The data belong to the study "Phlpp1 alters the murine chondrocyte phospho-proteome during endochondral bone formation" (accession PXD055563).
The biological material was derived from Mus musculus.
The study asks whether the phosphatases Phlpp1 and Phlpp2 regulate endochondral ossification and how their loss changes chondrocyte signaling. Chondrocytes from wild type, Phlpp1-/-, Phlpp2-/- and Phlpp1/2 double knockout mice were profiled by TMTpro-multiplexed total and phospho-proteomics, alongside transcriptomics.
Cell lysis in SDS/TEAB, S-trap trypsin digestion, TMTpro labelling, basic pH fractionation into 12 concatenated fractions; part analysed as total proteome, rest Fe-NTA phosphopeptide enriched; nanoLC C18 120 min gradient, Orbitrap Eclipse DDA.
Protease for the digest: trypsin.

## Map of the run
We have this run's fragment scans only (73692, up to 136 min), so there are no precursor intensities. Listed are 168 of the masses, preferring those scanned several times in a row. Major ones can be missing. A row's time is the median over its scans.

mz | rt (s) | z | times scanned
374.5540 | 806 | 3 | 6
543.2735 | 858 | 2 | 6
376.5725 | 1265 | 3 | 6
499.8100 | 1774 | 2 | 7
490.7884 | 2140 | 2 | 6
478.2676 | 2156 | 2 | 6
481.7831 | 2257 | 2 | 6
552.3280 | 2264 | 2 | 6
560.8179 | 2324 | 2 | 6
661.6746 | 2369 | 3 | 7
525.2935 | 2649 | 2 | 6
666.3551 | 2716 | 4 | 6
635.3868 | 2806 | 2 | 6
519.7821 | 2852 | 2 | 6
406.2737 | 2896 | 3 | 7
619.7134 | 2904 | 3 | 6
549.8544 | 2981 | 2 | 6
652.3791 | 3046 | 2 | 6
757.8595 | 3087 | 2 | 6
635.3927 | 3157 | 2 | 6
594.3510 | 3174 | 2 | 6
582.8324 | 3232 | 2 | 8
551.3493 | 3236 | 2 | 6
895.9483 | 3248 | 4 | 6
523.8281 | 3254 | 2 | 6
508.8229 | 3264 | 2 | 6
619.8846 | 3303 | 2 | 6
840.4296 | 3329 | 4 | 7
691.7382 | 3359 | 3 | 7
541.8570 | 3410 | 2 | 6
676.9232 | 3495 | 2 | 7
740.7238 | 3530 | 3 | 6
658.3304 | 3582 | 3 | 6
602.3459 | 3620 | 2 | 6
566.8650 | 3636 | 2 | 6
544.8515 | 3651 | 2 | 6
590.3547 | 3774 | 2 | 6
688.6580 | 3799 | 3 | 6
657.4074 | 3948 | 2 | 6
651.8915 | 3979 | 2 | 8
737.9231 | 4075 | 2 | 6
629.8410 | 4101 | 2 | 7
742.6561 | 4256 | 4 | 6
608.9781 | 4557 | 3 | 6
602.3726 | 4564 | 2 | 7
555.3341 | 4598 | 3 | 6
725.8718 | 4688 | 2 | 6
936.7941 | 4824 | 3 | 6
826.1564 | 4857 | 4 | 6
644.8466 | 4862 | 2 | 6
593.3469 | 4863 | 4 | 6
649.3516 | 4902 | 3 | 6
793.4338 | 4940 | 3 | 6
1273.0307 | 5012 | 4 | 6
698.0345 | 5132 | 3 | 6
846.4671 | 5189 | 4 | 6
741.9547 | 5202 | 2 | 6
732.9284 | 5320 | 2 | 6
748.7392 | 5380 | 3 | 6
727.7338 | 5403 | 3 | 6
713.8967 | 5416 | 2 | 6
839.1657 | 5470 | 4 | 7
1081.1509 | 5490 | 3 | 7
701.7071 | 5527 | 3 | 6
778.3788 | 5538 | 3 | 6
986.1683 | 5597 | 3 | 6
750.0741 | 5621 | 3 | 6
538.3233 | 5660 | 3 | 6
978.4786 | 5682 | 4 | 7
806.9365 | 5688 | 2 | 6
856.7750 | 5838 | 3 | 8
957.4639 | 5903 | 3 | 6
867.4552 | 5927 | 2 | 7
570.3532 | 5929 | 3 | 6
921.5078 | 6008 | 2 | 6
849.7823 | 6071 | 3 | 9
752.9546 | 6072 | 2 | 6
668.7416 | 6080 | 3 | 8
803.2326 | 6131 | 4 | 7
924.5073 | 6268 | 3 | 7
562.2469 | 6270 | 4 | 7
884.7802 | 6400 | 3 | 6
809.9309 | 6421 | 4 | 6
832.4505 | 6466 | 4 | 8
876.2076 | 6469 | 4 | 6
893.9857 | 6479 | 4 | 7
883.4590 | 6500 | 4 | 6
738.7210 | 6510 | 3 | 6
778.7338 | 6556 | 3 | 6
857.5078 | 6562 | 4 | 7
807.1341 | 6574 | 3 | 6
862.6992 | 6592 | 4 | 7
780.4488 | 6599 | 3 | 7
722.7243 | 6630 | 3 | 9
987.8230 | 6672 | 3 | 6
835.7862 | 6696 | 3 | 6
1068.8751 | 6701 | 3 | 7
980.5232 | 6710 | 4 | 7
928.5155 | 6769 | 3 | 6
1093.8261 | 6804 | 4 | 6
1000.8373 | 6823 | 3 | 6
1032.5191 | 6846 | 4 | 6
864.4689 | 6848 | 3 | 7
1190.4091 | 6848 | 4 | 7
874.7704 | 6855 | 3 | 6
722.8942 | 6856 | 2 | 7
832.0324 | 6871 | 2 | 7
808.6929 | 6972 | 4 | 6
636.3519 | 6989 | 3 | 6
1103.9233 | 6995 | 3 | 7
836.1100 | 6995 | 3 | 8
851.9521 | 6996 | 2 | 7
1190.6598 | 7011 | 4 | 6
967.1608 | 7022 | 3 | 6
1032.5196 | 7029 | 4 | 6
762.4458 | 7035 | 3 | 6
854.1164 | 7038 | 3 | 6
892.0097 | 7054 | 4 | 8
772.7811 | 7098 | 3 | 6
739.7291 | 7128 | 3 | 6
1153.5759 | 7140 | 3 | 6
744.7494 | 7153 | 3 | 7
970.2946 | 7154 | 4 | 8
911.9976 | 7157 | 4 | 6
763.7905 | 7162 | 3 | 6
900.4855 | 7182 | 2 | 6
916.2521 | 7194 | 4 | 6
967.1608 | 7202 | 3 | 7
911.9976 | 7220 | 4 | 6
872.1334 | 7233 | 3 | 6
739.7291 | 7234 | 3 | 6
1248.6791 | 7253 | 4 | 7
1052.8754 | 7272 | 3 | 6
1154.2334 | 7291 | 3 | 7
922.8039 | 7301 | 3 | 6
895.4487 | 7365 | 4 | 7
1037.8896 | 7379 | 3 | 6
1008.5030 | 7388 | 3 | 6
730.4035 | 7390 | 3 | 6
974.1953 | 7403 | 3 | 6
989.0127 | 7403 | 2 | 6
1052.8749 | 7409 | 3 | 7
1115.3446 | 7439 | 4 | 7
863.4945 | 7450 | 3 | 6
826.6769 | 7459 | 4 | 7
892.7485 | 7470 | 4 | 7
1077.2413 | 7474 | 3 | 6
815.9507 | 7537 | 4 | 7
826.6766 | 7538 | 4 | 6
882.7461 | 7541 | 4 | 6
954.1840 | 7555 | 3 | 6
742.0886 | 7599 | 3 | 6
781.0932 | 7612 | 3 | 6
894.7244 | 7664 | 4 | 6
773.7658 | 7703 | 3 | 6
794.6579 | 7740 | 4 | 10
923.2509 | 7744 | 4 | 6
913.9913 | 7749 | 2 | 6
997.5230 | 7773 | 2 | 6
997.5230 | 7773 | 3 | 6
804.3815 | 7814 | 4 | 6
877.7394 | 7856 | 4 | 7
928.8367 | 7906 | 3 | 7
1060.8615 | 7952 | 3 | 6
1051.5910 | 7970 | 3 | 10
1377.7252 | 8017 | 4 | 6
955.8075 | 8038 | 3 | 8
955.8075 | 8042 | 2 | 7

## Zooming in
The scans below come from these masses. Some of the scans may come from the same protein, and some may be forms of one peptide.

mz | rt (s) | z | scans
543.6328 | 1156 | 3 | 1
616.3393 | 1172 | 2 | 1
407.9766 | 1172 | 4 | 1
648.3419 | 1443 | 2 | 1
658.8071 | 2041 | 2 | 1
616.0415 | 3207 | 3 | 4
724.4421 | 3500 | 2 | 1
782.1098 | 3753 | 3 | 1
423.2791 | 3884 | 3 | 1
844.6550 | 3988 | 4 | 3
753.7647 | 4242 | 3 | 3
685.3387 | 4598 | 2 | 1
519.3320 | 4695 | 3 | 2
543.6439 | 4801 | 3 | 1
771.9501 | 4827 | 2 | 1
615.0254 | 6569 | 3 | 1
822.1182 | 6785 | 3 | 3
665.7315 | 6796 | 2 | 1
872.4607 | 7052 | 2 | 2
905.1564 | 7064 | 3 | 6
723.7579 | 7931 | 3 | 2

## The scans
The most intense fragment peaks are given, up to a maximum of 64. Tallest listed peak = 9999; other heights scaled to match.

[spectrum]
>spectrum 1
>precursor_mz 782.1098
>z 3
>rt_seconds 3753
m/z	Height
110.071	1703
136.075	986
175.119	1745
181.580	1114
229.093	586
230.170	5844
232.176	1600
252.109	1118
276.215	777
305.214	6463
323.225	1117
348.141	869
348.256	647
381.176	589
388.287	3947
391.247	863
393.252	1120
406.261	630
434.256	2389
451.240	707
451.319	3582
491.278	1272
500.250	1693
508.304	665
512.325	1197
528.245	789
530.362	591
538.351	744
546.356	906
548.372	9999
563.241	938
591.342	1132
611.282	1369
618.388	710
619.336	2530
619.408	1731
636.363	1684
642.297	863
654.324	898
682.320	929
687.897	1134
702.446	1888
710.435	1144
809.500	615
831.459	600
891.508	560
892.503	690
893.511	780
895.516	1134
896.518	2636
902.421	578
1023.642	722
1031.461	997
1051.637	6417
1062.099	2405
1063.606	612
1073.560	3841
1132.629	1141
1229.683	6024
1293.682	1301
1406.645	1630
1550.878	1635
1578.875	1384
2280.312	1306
Annotation:
- y1 +K[TMTpro], 451.319
- y2 +P, 548.372
- y3 +A, 619.408
- y9, 1293.682
- b1 +[TMTpro]-E, 434.256
- b2 +G, 491.278
- b3 +Q, 619.336
- b4 +K[TMTpro], 1051.637
- b7++ +PPE, 687.897
- b9 +GF, 1578.875
- y2-H2O, 530.362
- y4-CH4SO, 702.446
- y8-CH4SO, 1132.629
- y9-CH4SO, 1229.683
- a1, 406.261
- a3, 591.342
- a4, 1023.642
- a9, 1550.878
- int(PPEG), 381.176
- int(PPEGF), 528.245
- int(GQK[TMTpro]), 618.388
- tag ion, 305.214
Interpretation: [TMTpro]-EGQK[TMTpro]PPEGFM[Oxidation]APK[TMTpro] (prob. 99%)

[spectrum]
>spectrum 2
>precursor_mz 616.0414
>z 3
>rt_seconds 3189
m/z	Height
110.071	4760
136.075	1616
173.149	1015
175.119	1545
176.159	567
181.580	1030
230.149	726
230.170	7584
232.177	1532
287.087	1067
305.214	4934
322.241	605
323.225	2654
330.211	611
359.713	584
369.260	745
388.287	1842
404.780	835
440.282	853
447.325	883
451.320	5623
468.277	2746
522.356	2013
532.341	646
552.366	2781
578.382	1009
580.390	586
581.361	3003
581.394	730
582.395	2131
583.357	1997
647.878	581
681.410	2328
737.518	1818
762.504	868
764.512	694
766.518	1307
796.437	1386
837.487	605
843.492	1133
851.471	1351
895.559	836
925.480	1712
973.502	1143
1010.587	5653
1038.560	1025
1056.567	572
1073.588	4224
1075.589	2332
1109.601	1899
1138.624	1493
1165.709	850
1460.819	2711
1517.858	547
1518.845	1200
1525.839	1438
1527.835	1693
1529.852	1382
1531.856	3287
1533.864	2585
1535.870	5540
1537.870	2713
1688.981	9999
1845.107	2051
Annotation:
- y1 +K[TMTpro], 451.320
- y2 +T, 552.366
- y3 +E, 681.410
- y4 +D, 796.437
- y5 +E, 925.480
- y6 +L, 1038.560
- y7 +A, 1109.601
- b1 +[TMTpro]-K[TMTpro], 737.518
- b1++, 369.260
- b2++ +A, 404.780
- b5 +LED, 1165.709
- b5++, 583.357
- b6++ +E, 647.878
- tag ion, 305.214
Interpretation: [TMTpro]-K[TMTpro]ALEDETK[TMTpro] (prob. 99%)

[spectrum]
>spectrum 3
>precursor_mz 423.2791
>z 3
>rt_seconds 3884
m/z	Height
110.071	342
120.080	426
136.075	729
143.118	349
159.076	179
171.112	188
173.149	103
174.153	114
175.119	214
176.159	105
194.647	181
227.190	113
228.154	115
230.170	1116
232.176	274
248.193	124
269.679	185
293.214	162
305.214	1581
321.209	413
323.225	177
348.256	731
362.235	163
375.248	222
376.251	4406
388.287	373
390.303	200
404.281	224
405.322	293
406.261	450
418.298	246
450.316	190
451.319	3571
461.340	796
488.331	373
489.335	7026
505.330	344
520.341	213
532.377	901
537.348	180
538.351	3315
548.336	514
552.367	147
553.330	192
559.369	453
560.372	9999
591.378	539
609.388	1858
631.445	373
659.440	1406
Annotation:
- y1 +K[TMTpro], 451.319
- y2 +S, 538.351
- y2++, 269.679
- y3 +A, 609.388
- b1 +[TMTpro]-A, 376.251
- b2 +L, 489.335
- b3 +A, 560.372
- b4 +V, 659.440
- y2-H2O, 520.341
- y3-H2O, 591.378
- a1, 348.256
- a2, 461.340
- a3, 532.377
- a4, 631.445
- int(AV-CO), 143.118
- int(AS), 159.076
- int(AV), 171.112
- tag ion, 305.214
Interpretation: [TMTpro]-ALAVASK[TMTpro] (prob. 99%)

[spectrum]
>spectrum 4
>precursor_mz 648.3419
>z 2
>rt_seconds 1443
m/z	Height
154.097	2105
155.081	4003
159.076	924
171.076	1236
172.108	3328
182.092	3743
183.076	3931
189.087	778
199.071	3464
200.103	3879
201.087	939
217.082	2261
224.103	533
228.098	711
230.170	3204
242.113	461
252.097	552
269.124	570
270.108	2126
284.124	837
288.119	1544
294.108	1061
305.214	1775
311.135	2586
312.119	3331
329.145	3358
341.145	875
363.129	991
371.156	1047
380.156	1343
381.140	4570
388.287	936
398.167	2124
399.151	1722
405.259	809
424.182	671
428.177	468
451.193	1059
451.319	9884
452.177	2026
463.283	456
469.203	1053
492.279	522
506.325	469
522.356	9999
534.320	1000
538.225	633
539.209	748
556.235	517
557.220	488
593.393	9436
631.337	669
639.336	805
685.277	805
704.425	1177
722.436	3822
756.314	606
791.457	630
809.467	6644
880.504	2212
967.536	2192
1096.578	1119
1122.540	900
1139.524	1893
Annotation:
- y1 +K[TMTpro], 451.319
- y2 +A, 522.356
- y3 +A, 593.393
- y4 +E, 722.436
- y5 +S, 809.467
- y6 +A, 880.504
- y7 +S, 967.536
- y8 +E, 1096.578
- b2 +QA, 200.103
- b3 +E, 329.145
- y4-H2O, 704.425
- y5-H2O, 791.457
- b2-H2O, 182.092
- b2-NH3, 183.076
- b3-H2O, 311.135
- b3-NH3, 312.119
- b4-H2O, 398.167
- b4-NH3, 399.151
- b5-H2O, 469.203
- b6-H2O, 556.235
- b6-NH3, 557.220
- b7-H2O, 685.277
- b8-H2O, 756.314
- a2, 172.108
- precursor-H2O++, 639.336
- int(SA), 159.076
- int(ES-CO), 189.087
- int(ES-H2O), 199.071
- int(AE), 201.087
- int(ES), 217.082
- int(AES-H2O), 270.108
- int(AES), 288.119
- tag ion, 305.214
Interpretation: QAESASEAAK[TMTpro] (prob. 99%)

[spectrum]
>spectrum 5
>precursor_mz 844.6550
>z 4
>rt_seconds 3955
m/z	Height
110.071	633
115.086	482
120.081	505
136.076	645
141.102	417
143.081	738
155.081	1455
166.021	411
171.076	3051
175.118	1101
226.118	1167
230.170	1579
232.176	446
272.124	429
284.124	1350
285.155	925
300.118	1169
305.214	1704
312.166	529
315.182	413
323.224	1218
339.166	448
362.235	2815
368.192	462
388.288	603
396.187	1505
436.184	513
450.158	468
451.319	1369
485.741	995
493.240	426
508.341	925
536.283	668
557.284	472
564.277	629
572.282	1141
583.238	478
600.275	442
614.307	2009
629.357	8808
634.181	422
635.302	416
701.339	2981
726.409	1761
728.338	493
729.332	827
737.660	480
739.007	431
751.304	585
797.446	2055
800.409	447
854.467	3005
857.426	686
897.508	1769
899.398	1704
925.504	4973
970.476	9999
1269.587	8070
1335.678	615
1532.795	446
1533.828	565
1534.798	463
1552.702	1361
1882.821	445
Annotation: nothing assigned
Interpretation: unassigned

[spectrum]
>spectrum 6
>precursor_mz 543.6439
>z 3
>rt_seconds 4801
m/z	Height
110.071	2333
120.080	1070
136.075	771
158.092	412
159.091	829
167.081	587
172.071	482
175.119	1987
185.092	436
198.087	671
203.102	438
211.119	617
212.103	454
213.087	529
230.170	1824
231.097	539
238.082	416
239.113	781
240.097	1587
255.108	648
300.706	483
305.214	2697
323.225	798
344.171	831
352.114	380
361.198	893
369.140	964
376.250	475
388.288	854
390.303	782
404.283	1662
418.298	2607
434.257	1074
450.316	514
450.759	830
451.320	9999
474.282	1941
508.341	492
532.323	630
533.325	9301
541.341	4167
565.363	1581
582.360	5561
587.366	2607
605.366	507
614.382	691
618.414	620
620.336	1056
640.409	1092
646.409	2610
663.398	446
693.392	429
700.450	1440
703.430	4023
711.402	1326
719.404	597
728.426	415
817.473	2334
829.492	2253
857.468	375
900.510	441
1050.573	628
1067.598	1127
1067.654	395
Annotation:
- y1 +K[TMTpro], 451.320
- y2 +M, 582.360
- y3 +E, 711.402
- b1 +[TMTpro]-L, 418.298
- b2 +D, 533.325
- b3 +I, 646.409
- b4 +G, 703.430
- b5 +N, 817.473
- y3-H2O, 693.392
- b6-H2O, 900.510
- a1, 390.303
- a3, 618.414
- int(GN), 172.071
- int(TE-CO), 203.102
- int(TE-H2O), 213.087
- int(TE), 231.097
- tag ion, 305.214
Interpretation: [TMTpro]-LDIGNTEMK[TMTpro] (prob. 99%)

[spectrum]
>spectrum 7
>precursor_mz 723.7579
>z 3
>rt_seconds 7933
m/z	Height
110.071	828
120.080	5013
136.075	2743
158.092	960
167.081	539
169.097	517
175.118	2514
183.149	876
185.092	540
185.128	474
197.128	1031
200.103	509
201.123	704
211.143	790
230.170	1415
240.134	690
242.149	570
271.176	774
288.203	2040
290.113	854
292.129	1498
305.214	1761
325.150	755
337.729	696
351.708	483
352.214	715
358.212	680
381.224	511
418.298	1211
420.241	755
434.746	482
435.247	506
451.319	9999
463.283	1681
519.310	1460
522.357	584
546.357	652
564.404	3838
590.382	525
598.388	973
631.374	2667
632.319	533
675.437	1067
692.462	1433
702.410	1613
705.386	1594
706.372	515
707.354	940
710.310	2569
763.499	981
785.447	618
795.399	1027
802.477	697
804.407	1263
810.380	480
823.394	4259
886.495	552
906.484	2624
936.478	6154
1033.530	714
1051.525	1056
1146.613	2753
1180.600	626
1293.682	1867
Annotation:
- y1 +K[TMTpro], 451.319
- y2 +L, 564.404
- y3 +Q, 692.462
- y4 +A, 763.499
- b6, 710.310
- b7 +L, 823.394
- b8 +L, 936.478
- b9 +P, 1033.530
- b10 +L, 1146.613
- b11 +F, 1293.682
- y3-NH3, 675.437
- a7, 795.399
- int(LP-CO), 183.149
- int(LA), 185.128
- int(AQ), 200.103
- int(LP), 211.143
- int(QL), 242.149
- int(PLF), 358.212
- immonium H, 110.071
- immonium F, 120.080
- tag ion, 305.214
Interpretation: DNTIEHLLPLFLAQLK[TMTpro] (prob. 99%)

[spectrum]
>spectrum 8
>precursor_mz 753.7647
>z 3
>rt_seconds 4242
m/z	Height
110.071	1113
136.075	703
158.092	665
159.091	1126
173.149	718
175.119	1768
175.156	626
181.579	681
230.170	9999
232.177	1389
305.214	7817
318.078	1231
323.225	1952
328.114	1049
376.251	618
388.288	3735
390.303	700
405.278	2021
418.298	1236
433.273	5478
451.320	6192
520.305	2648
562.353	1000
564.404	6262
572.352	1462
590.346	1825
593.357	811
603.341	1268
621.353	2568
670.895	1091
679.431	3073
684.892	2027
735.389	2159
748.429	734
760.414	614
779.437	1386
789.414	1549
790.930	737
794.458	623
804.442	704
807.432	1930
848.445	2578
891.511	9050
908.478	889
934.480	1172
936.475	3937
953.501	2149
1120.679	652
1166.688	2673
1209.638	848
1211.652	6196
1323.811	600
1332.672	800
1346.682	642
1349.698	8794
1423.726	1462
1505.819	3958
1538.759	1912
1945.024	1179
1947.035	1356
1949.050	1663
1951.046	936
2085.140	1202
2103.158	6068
Annotation:
- y1 +K[TMTpro], 451.320
- y2 +L, 564.404
- y3 +D, 679.431
- y4 +D, 794.458
- y5 +P, 891.511
- y6 +K[TMTpro], 1323.811
- b1 +[TMTpro]-Q, 433.273
- b2 +S, 520.305
- b3 +T, 621.353
- b4 +W, 807.432
- b5 +E, 936.475
- b6++ +K[TMTpro], 684.892
- b8++ +PD, 790.930
- b9++ +D, 848.445
- b3-H2O, 603.341
- b4-H2O, 789.414
- a1, 405.278
- a3, 593.357
- a4, 779.437
- a5, 908.478
- int(PDD), 328.114
- int(WEK[TMTpro]), 748.429
- int(K[TMTpro]PDD), 760.414
- immonium W, 159.091
- tag ion, 305.214
Interpretation: [TMTpro]-QSTWEK[TMTpro]PDDLK[TMTpro] (prob. 99%)

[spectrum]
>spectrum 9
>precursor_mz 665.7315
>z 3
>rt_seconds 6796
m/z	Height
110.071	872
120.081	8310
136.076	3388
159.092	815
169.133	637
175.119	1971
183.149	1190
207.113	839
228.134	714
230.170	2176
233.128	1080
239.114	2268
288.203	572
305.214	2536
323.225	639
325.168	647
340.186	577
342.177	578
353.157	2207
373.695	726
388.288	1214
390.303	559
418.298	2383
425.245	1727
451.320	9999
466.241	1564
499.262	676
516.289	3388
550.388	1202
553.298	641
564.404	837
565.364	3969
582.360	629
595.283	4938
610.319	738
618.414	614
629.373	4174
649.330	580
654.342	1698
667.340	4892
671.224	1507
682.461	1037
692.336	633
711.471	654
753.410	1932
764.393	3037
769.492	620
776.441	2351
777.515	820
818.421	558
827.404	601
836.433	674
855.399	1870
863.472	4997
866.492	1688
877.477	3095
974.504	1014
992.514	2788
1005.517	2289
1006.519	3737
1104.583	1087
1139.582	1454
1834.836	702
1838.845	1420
Annotation:
- y1 +K[TMTpro], 451.320
- y2 +N, 565.364
- y4 +LV, 777.515
- b3 +[TMTpro]-SMS, 610.319
- b4 +G, 667.340
- b5 +P, 764.393
- b6 +I, 877.477
- b7 +E, 1006.519
- b4-H2O, 649.330
- int(PIE), 340.186
- tag ion, 305.214
Interpretation: [TMTpro]-SMSGPIEVLLVNK[TMTpro] (prob. 99%)

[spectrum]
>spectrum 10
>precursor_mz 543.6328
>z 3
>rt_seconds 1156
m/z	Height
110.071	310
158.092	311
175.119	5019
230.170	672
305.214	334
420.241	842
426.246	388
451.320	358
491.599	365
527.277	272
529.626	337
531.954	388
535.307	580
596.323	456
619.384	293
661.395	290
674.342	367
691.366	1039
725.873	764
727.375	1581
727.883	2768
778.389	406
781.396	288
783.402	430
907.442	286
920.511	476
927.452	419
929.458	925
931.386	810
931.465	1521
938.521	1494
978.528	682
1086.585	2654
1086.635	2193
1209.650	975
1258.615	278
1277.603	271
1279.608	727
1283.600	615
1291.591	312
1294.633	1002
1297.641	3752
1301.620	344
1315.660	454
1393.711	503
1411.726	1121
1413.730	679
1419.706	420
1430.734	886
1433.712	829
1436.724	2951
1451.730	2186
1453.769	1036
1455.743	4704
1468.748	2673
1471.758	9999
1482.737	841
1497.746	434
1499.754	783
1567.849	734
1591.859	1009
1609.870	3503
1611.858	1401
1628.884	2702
Annotation:
- y1 +R, 175.119
- y4++ +EK[TMTpro]D, 426.246
- y5 +S, 938.521
- y6++ +D, 527.277
- y7 +R, 1209.650
- b1 +[TMTpro]-D, 420.241
- b3 +RD, 691.366
- b5 +SE, 907.442
- b7++ +K[TMTpro]D, 727.883
- y1-NH3, 158.092
- y5-H2O, 920.511
- y7-H2O++, 596.323
- b3-NH3, 674.342
- precursor, 1628.884
- tag ion, 305.214
Interpretation: [TMTpro]-DRDSEK[TMTpro]DR (prob. 99%)

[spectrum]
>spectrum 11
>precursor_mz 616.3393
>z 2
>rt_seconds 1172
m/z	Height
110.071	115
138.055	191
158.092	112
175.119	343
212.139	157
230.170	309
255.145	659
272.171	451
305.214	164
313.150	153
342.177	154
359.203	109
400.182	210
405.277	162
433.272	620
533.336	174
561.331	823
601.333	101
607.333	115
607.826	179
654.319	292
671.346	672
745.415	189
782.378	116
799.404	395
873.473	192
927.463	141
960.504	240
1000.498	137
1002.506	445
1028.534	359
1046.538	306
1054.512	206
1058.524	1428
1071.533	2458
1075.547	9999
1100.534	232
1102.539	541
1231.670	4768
Annotation:
- y1 +R, 175.119
- y2 +P, 272.171
- y3 +S, 359.203
- y6 +PSQ, 671.346
- y7 +Q, 799.404
- b1 +[TMTpro]-Q, 433.272
- b2 +Q, 561.331
- b4 +PS, 745.415
- b5 +Q, 873.473
- b6 +S, 960.504
- y1-NH3, 158.092
- y2-NH3, 255.145
- y3-NH3, 342.177
- y6-NH3, 654.319
- y7-NH3, 782.378
- a1, 405.277
- a2, 533.336
- precursor-H2O++, 607.333
- precursor-NH3++, 607.826
- precursor, 1231.670
- int(QPS), 313.150
- int(PSQS), 400.182
- tag ion, 305.214
Interpretation: [TMTpro]-QQPSQSPR (prob. 99%)

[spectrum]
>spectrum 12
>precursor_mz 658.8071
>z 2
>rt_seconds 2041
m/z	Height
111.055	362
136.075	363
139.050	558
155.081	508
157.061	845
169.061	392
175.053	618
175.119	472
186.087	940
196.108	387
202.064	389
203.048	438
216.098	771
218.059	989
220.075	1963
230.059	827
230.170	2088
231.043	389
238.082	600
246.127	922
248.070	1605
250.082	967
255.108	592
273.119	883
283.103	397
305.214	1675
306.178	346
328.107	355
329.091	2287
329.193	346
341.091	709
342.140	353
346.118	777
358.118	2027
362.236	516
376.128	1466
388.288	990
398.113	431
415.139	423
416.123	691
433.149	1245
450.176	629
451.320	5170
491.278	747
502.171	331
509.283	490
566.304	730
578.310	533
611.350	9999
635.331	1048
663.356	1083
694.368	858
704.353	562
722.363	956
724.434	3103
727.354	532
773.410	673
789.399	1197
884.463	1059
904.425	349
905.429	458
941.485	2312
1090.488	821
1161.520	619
Annotation:
- y1 +K[TMTpro], 451.320
- y2 +C[Carbamidomethyl], 611.350
- y3 +I, 724.434
- y4 +C[Carbamidomethyl], 884.463
- y5 +G, 941.485
- b2 +C[Carbamidomethyl]S, 248.070
- b3 +Q, 376.128
- b4 +G, 433.149
- b2-H2O, 230.059
- b3-H2O, 358.118
- b4-H2O, 415.139
- b4-NH3, 416.123
- a2, 220.075
- int(QG), 186.087
- int(SQ), 216.098
- int(GC[Carbamidomethyl]), 218.059
- int(SQG-H2O), 255.108
- int(SQG), 273.119
- int(QGC[Carbamidomethyl]), 346.118
- tag ion, 305.214
Interpretation: C[Carbamidomethyl]SQGC[Carbamidomethyl]IC[Carbamidomethyl]K[TMTpro] (prob. 99%)

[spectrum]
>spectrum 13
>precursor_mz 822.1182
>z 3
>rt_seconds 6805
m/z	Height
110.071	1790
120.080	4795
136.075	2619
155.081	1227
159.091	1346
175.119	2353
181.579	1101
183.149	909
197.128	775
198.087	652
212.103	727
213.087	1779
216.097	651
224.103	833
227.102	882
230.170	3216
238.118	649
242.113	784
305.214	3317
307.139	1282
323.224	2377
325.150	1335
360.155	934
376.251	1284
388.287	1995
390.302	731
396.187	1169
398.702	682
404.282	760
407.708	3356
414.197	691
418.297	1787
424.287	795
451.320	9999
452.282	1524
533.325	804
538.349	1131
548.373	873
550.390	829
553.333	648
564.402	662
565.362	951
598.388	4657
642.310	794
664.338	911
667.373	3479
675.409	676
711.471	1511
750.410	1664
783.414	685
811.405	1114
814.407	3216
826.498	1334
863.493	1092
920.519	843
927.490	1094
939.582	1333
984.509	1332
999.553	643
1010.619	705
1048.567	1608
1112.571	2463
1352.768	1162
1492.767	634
Annotation:
- y1 +K[TMTpro], 451.320
- y2 +F, 598.388
- y3 +L, 711.471
- y4 +D, 826.498
- y5 +L, 939.582
- y6 +A, 1010.619
- y10, 1352.768
- b1 +[TMTpro]-F, 452.282
- b2 +T, 553.333
- b3 +N, 667.373
- b4 +M[Oxidation], 814.407
- b5 +L, 927.490
- b6 +G, 984.509
- b7 +Q, 1112.571
- b4-CH4SO, 750.410
- b5-CH4SO, 863.493
- b6-CH4SO, 920.519
- b7-CH4SO, 1048.567
- a1, 424.287
- int(PG), 155.081
- int(TN-H2O), 198.087
- int(TN), 216.097
- int(PGS-H2O), 224.103
- int(PGS), 242.113
- int(PGSTA), 414.197
- immonium F, 120.080
- tag ion, 305.214
Interpretation: [TMTpro]-FTNM[Oxidation]LGQPGSTALDLFK[TMTpro] (prob. 99%)

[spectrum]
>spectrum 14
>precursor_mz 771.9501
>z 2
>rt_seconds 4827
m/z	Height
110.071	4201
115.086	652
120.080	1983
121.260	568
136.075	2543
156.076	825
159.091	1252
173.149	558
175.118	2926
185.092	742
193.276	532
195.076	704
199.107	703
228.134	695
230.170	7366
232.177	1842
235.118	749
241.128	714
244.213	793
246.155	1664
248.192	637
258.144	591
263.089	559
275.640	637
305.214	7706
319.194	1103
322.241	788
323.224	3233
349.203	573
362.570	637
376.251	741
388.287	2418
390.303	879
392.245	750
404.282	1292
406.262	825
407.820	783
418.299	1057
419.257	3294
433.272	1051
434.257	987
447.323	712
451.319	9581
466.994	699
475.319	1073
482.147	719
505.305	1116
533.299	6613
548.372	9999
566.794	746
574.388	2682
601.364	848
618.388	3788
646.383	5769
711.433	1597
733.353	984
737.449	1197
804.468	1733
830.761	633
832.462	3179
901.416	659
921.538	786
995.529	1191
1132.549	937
Annotation:
- y1 +K[TMTpro], 451.319
- y2 +P, 548.372
- y3 +Y, 711.433
- b1 +[TMTpro]-N, 419.257
- b2 +N, 533.299
- b3 +I, 646.383
- b4 +W, 832.462
- b5 +Y, 995.529
- a2, 505.305
- a3, 618.388
- a4, 804.468
- int(NI), 228.134
- immonium Y, 136.075
- immonium W, 159.091
- tag ion, 305.214
Interpretation: [TMTpro]-NNIWYPK[TMTpro] (prob. 98%)

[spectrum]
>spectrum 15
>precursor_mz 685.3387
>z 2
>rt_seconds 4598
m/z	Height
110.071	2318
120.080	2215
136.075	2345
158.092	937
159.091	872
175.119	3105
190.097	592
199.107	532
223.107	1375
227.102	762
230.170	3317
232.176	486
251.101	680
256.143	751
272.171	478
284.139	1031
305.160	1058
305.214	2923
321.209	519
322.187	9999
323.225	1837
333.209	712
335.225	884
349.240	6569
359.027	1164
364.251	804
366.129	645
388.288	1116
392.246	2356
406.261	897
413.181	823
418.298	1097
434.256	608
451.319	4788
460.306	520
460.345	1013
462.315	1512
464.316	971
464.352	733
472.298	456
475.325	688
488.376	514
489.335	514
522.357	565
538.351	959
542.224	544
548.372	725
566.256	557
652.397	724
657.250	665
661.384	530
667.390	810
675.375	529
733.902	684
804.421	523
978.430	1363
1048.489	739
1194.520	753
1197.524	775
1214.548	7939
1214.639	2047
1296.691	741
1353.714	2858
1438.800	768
Annotation:
- y1 +R, 175.119
- y2 +F, 322.187
- y4 +ED, 566.256
- y7 +PWE, 978.430
- b1 +[TMTpro]-S, 392.246
- b3 +PW, 675.375
- b4 +E, 804.421
- b6 +ED, 1048.489
- y1-NH3, 158.092
- y2-NH3, 305.160
- a1, 364.251
- int(PWE), 413.181
- int(PWEE), 542.224
- int(PWEED), 657.250
- immonium F, 120.080
- immonium W, 159.091
- tag ion, 305.214
Interpretation: [TMTpro]-SPWEEDFR (prob. 98%)

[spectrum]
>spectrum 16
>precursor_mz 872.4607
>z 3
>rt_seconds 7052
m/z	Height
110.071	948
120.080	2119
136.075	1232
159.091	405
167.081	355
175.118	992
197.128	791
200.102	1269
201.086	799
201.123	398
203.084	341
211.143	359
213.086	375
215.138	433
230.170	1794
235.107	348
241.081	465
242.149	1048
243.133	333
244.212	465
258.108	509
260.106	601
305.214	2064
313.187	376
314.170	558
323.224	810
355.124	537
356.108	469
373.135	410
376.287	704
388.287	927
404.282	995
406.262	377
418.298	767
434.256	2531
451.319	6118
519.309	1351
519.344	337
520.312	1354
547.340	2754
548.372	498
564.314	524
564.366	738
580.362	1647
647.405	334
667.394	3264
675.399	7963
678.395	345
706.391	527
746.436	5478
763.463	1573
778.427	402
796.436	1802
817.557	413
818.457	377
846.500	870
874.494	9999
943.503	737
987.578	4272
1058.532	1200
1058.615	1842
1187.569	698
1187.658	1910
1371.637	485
Annotation:
- y1 +K[TMTpro], 451.319
- y2 +E, 580.362
- y3 +S, 667.394
- y4 +E, 796.436
- y5 +F, 943.503
- y6 +D, 1058.532
- y7 +E, 1187.569
- b1 +[TMTpro]-E, 434.256
- b2 +L, 547.340
- b3 +Q, 675.399
- b4 +A, 746.436
- b5 +Q, 874.494
- b6 +I, 987.578
- b7 +A, 1058.615
- b8 +E, 1187.658
- y4-H2O, 778.427
- a1, 406.262
- a2, 519.344
- a3, 647.405
- a5, 846.500
- int(QA), 200.102
- int(AE), 201.086
- int(EL-CO), 215.138
- int(LQ), 242.149
- int(EL), 243.133
- int(QE), 258.108
- int(LQA), 313.187
- int(IAE), 314.170
- int(QED-H2O), 355.124
- int(QED), 373.135
- immonium F, 120.080
- tag ion, 305.214
Interpretation: [TMTpro]-ELQAQIAELQEDFESEK[TMTpro] (prob. 99%)

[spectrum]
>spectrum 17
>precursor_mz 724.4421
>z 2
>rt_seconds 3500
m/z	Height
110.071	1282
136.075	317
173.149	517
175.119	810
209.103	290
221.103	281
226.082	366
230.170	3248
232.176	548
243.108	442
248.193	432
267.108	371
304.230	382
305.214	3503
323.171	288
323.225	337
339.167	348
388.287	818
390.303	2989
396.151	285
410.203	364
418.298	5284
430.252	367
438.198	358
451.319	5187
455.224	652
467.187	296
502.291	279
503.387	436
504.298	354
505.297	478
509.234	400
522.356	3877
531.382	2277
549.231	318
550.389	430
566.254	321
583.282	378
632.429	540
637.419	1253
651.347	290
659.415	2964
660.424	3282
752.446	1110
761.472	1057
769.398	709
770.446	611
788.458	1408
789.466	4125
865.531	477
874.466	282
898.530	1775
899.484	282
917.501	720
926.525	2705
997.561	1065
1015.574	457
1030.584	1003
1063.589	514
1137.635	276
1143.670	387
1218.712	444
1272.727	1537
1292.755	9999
Annotation:
- y1 +K[TMTpro], 451.319
- y2 +A, 522.356
- y3 +H, 659.415
- y4 +E, 788.458
- y5 +E, 917.501
- y6 +L, 1030.584
- b1 +[TMTpro]-L, 418.298
- b2 +L, 531.382
- b3 +E, 660.424
- b4 +E, 789.466
- b5 +H, 926.525
- b6 +A, 997.561
- y4-H2O, 770.446
- y5-H2O, 899.484
- a1, 390.303
- a2, 503.387
- a3, 632.429
- a4, 761.472
- a5, 898.530
- int(HA), 209.103
- int(EH), 267.108
- int(EEH), 396.151
- int(EEHA), 467.187
- int(LEEH), 509.234
- immonium H, 110.071
- tag ion, 305.214
Interpretation: [TMTpro]-LLEEHAK[TMTpro] (prob. 99%)

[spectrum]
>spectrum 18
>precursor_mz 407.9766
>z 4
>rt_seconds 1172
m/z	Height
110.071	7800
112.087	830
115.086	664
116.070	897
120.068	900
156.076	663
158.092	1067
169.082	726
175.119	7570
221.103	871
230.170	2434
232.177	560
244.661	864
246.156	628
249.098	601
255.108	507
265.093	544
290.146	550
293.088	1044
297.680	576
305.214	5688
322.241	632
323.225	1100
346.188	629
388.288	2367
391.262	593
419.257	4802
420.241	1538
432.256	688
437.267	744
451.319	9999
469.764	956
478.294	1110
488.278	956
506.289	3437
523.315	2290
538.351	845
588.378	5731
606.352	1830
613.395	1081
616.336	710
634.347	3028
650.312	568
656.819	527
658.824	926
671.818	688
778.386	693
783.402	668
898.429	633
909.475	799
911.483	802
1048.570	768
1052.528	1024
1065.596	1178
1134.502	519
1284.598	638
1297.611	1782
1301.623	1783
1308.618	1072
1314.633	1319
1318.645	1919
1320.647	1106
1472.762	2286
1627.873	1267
Annotation:
- y1 +R, 175.119
- y2 +D, 290.146
- y5++ +SEK[TMTpro], 469.764
- b1 +[TMTpro]-D, 420.241
- b3++ +RD, 346.188
- y1-NH3, 158.092
- immonium R-NH3, 112.087
- tag ion, 305.214
Interpretation: [TMTpro]-DRDSEK[TMTpro]DR (prob. 90%)

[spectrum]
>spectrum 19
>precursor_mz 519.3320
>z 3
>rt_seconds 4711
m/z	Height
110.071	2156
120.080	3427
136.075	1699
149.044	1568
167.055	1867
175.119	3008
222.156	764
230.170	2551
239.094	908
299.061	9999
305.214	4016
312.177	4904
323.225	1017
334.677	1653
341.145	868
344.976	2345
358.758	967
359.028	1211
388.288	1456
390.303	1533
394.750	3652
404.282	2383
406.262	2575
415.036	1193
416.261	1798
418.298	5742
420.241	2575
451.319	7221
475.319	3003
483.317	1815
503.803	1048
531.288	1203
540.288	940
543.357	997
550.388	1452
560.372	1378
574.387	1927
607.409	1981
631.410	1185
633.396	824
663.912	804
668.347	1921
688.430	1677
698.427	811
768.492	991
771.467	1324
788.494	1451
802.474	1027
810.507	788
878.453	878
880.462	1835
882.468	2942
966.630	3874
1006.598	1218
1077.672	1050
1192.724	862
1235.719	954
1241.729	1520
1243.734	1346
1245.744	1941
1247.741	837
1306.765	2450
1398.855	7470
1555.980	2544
Annotation:
- y1 +K[TMTpro], 451.319
- y2 +V, 550.388
- y4 +FA, 768.492
- b4, 788.494
- b4++, 394.750
- b6 +FA, 1006.598
- b6++, 503.803
- b2-NH3, 543.357
- b4-NH3, 771.467
- precursor, 1555.980
- immonium F, 120.080
- tag ion, 305.214
Interpretation: [TMTpro]-RVIDFAVK[TMTpro] (prob. 90%)

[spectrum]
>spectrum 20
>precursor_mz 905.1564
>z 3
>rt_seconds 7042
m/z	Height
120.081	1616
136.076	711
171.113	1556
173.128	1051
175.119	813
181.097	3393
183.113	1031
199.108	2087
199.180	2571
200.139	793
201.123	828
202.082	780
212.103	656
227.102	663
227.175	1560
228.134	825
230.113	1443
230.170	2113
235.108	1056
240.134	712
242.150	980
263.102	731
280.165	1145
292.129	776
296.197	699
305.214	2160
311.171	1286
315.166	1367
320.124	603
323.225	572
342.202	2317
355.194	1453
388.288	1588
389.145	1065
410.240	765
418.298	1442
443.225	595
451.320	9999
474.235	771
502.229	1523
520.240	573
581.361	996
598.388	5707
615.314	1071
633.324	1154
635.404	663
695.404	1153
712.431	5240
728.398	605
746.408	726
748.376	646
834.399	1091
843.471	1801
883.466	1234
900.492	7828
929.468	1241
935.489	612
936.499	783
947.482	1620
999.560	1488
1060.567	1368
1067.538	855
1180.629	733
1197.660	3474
Annotation:
- y1 +K[TMTpro], 451.320
- y2 +F, 598.388
- y3 +N, 712.431
- y4 +M, 843.471
- y5 +G, 900.492
- y6 +V, 999.560
- y8 +PT, 1197.660
- b2 +LL, 227.175
- b3 +D, 342.202
- b6 +FGS, 633.324
- b7 +L, 746.408
- b9 +SN, 947.482
- b10 +L, 1060.567
- y2-NH3, 581.361
- y3-NH3, 695.404
- y5-NH3, 883.466
- y8-NH3, 1180.629
- b6-H2O, 615.314
- b7-H2O, 728.398
- b9-H2O, 929.468
- a2, 199.180
- int(PT-CO), 171.113
- int(SL-CO), 173.128
- int(PT-H2O), 181.097
- int(SL-H2O), 183.113
- int(PT), 199.108
- int(NL-CO), 200.139
- int(SL), 201.123
- int(SN), 202.082
- int(TQ-H2O), 212.103
- int(NL), 228.134
- int(TQ), 230.113
- int(DF-CO), 235.108
- int(LQ), 242.150
- int(DF), 263.102
- int(FGS), 292.129
- int(LSN), 315.166
- int(DFG), 320.124
- int(PTVG), 355.194
- int(SNLQ), 443.225
- immonium F, 120.081
- tag ion, 305.214
Interpretation: LLDFGSLSNLQVTQPTVGMNFK[TMTpro] (prob. 99%)

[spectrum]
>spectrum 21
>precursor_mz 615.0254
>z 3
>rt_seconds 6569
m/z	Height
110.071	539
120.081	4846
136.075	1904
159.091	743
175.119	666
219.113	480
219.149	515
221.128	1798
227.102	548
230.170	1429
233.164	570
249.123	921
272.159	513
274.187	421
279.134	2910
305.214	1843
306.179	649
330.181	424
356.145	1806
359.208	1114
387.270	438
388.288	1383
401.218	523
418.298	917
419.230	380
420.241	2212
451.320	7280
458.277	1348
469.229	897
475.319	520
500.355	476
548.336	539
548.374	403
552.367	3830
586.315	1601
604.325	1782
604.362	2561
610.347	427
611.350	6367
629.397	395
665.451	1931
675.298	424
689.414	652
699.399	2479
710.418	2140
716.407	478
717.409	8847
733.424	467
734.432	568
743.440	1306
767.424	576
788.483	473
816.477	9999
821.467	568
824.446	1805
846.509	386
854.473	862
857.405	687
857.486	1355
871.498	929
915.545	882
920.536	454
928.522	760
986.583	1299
Annotation:
- y1 +K[TMTpro], 451.320
- y2 +C[Carbamidomethyl], 611.350
- y2++, 306.179
- y3 +V, 710.418
- y4 +F, 857.486
- y5 +A, 928.522
- b1 +[TMTpro]-D, 420.241
- b3 +PS, 604.325
- b4 +L, 717.409
- b5 +V, 816.477
- b6 +V, 915.545
- b7 +A, 986.583
- b3-H2O, 586.315
- b4-H2O, 699.399
- a4, 689.414
- a5, 788.483
- int(AF), 219.113
- immonium F, 120.081
- tag ion, 305.214
Interpretation: [TMTpro]-DPSLVVAFVC[Carbamidomethyl]K[TMTpro] (prob. 99%)

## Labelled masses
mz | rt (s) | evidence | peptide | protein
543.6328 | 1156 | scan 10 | [TMTpro]-DRDSEK[TMTpro]DR | Prpf40a
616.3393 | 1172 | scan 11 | [TMTpro]-QQPSQSPR | Elac2
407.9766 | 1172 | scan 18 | [TMTpro]-DRDSEK[TMTpro]DR | Prpf40a
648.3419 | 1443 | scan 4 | QAESASEAAK[TMTpro] | Bcap31
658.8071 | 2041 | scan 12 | C[Carbamidomethyl]SQGC[Carbamidomethyl]IC[Carbamidomethyl]K[TMTpro] | Mt2
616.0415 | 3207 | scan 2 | [TMTpro]-K[TMTpro]ALEDETK[TMTpro] | Myh10
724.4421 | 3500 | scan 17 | [TMTpro]-LLEEHAK[TMTpro] | Bcap31
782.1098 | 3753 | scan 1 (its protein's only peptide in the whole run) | [TMTpro]-EGQK[TMTpro]PPEGFM[Oxidation]APK[TMTpro] | Papss1 (rests on one peptide)
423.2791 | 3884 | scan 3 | [TMTpro]-ALAVASK[TMTpro] | Myh10 (or a close relative)
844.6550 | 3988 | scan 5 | no label | -
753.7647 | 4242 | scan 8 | [TMTpro]-QSTWEK[TMTpro]PDDLK[TMTpro] | Prpf40a
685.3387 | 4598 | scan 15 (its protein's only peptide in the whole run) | [TMTpro]-SPWEEDFR | Rbm12b1 (or a close relative) (rests on one peptide)
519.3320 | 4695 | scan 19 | [TMTpro]-RVIDFAVK[TMTpro] | Etfb
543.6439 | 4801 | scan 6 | [TMTpro]-LDIGNTEMK[TMTpro] | Bcap31
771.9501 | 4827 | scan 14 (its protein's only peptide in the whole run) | [TMTpro]-NNIWYPK[TMTpro] | P2rx4 (rests on one peptide)
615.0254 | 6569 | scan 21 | [TMTpro]-DPSLVVAFVC[Carbamidomethyl]K[TMTpro] | Elac2
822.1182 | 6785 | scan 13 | [TMTpro]-FTNM[Oxidation]LGQPGSTALDLFK[TMTpro] | Prpf40a
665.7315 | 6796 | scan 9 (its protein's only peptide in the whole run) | [TMTpro]-SMSGPIEVLLVNK[TMTpro] | E2f4 (rests on one peptide)
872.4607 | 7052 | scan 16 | [TMTpro]-ELQAQIAELQEDFESEK[TMTpro] | Myh10
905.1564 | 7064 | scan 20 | LLDFGSLSNLQVTQPTVGMNFK[TMTpro] | Rps17
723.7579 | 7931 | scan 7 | DNTIEHLLPLFLAQLK[TMTpro] | Ppp2r1a

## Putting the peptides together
- Scans 2, 3 and 16: 3 peptides of Myosin-10 (Myh10, Q61879). These scans cover residues 1115-1131, 1181-1188 and 1613-1619 of its 1976 residues. 1 of the peptides could also come from a close relative.
- Scans 4, 6 and 17: 3 peptides of B-cell receptor-associated protein 31 (Bcap31, Q61335). These scans cover residues 139-148, 168-176 and 225-231 of its 245 residues.
- Scans 8, 10, 13 and 18: 3 peptides of Pre-mRNA-processing factor 40 homolog A (Prpf40a, Q9R1C7). These scans cover residues 165-175, 642-658 and 896-903 of its 953 residues.
- Scans 11 and 21: 2 peptides of Zinc phosphodiesterase ELAC protein 2 (Elac2, Q80Y81). These scans cover residues 186-193 and 232-242 of its 831 residues.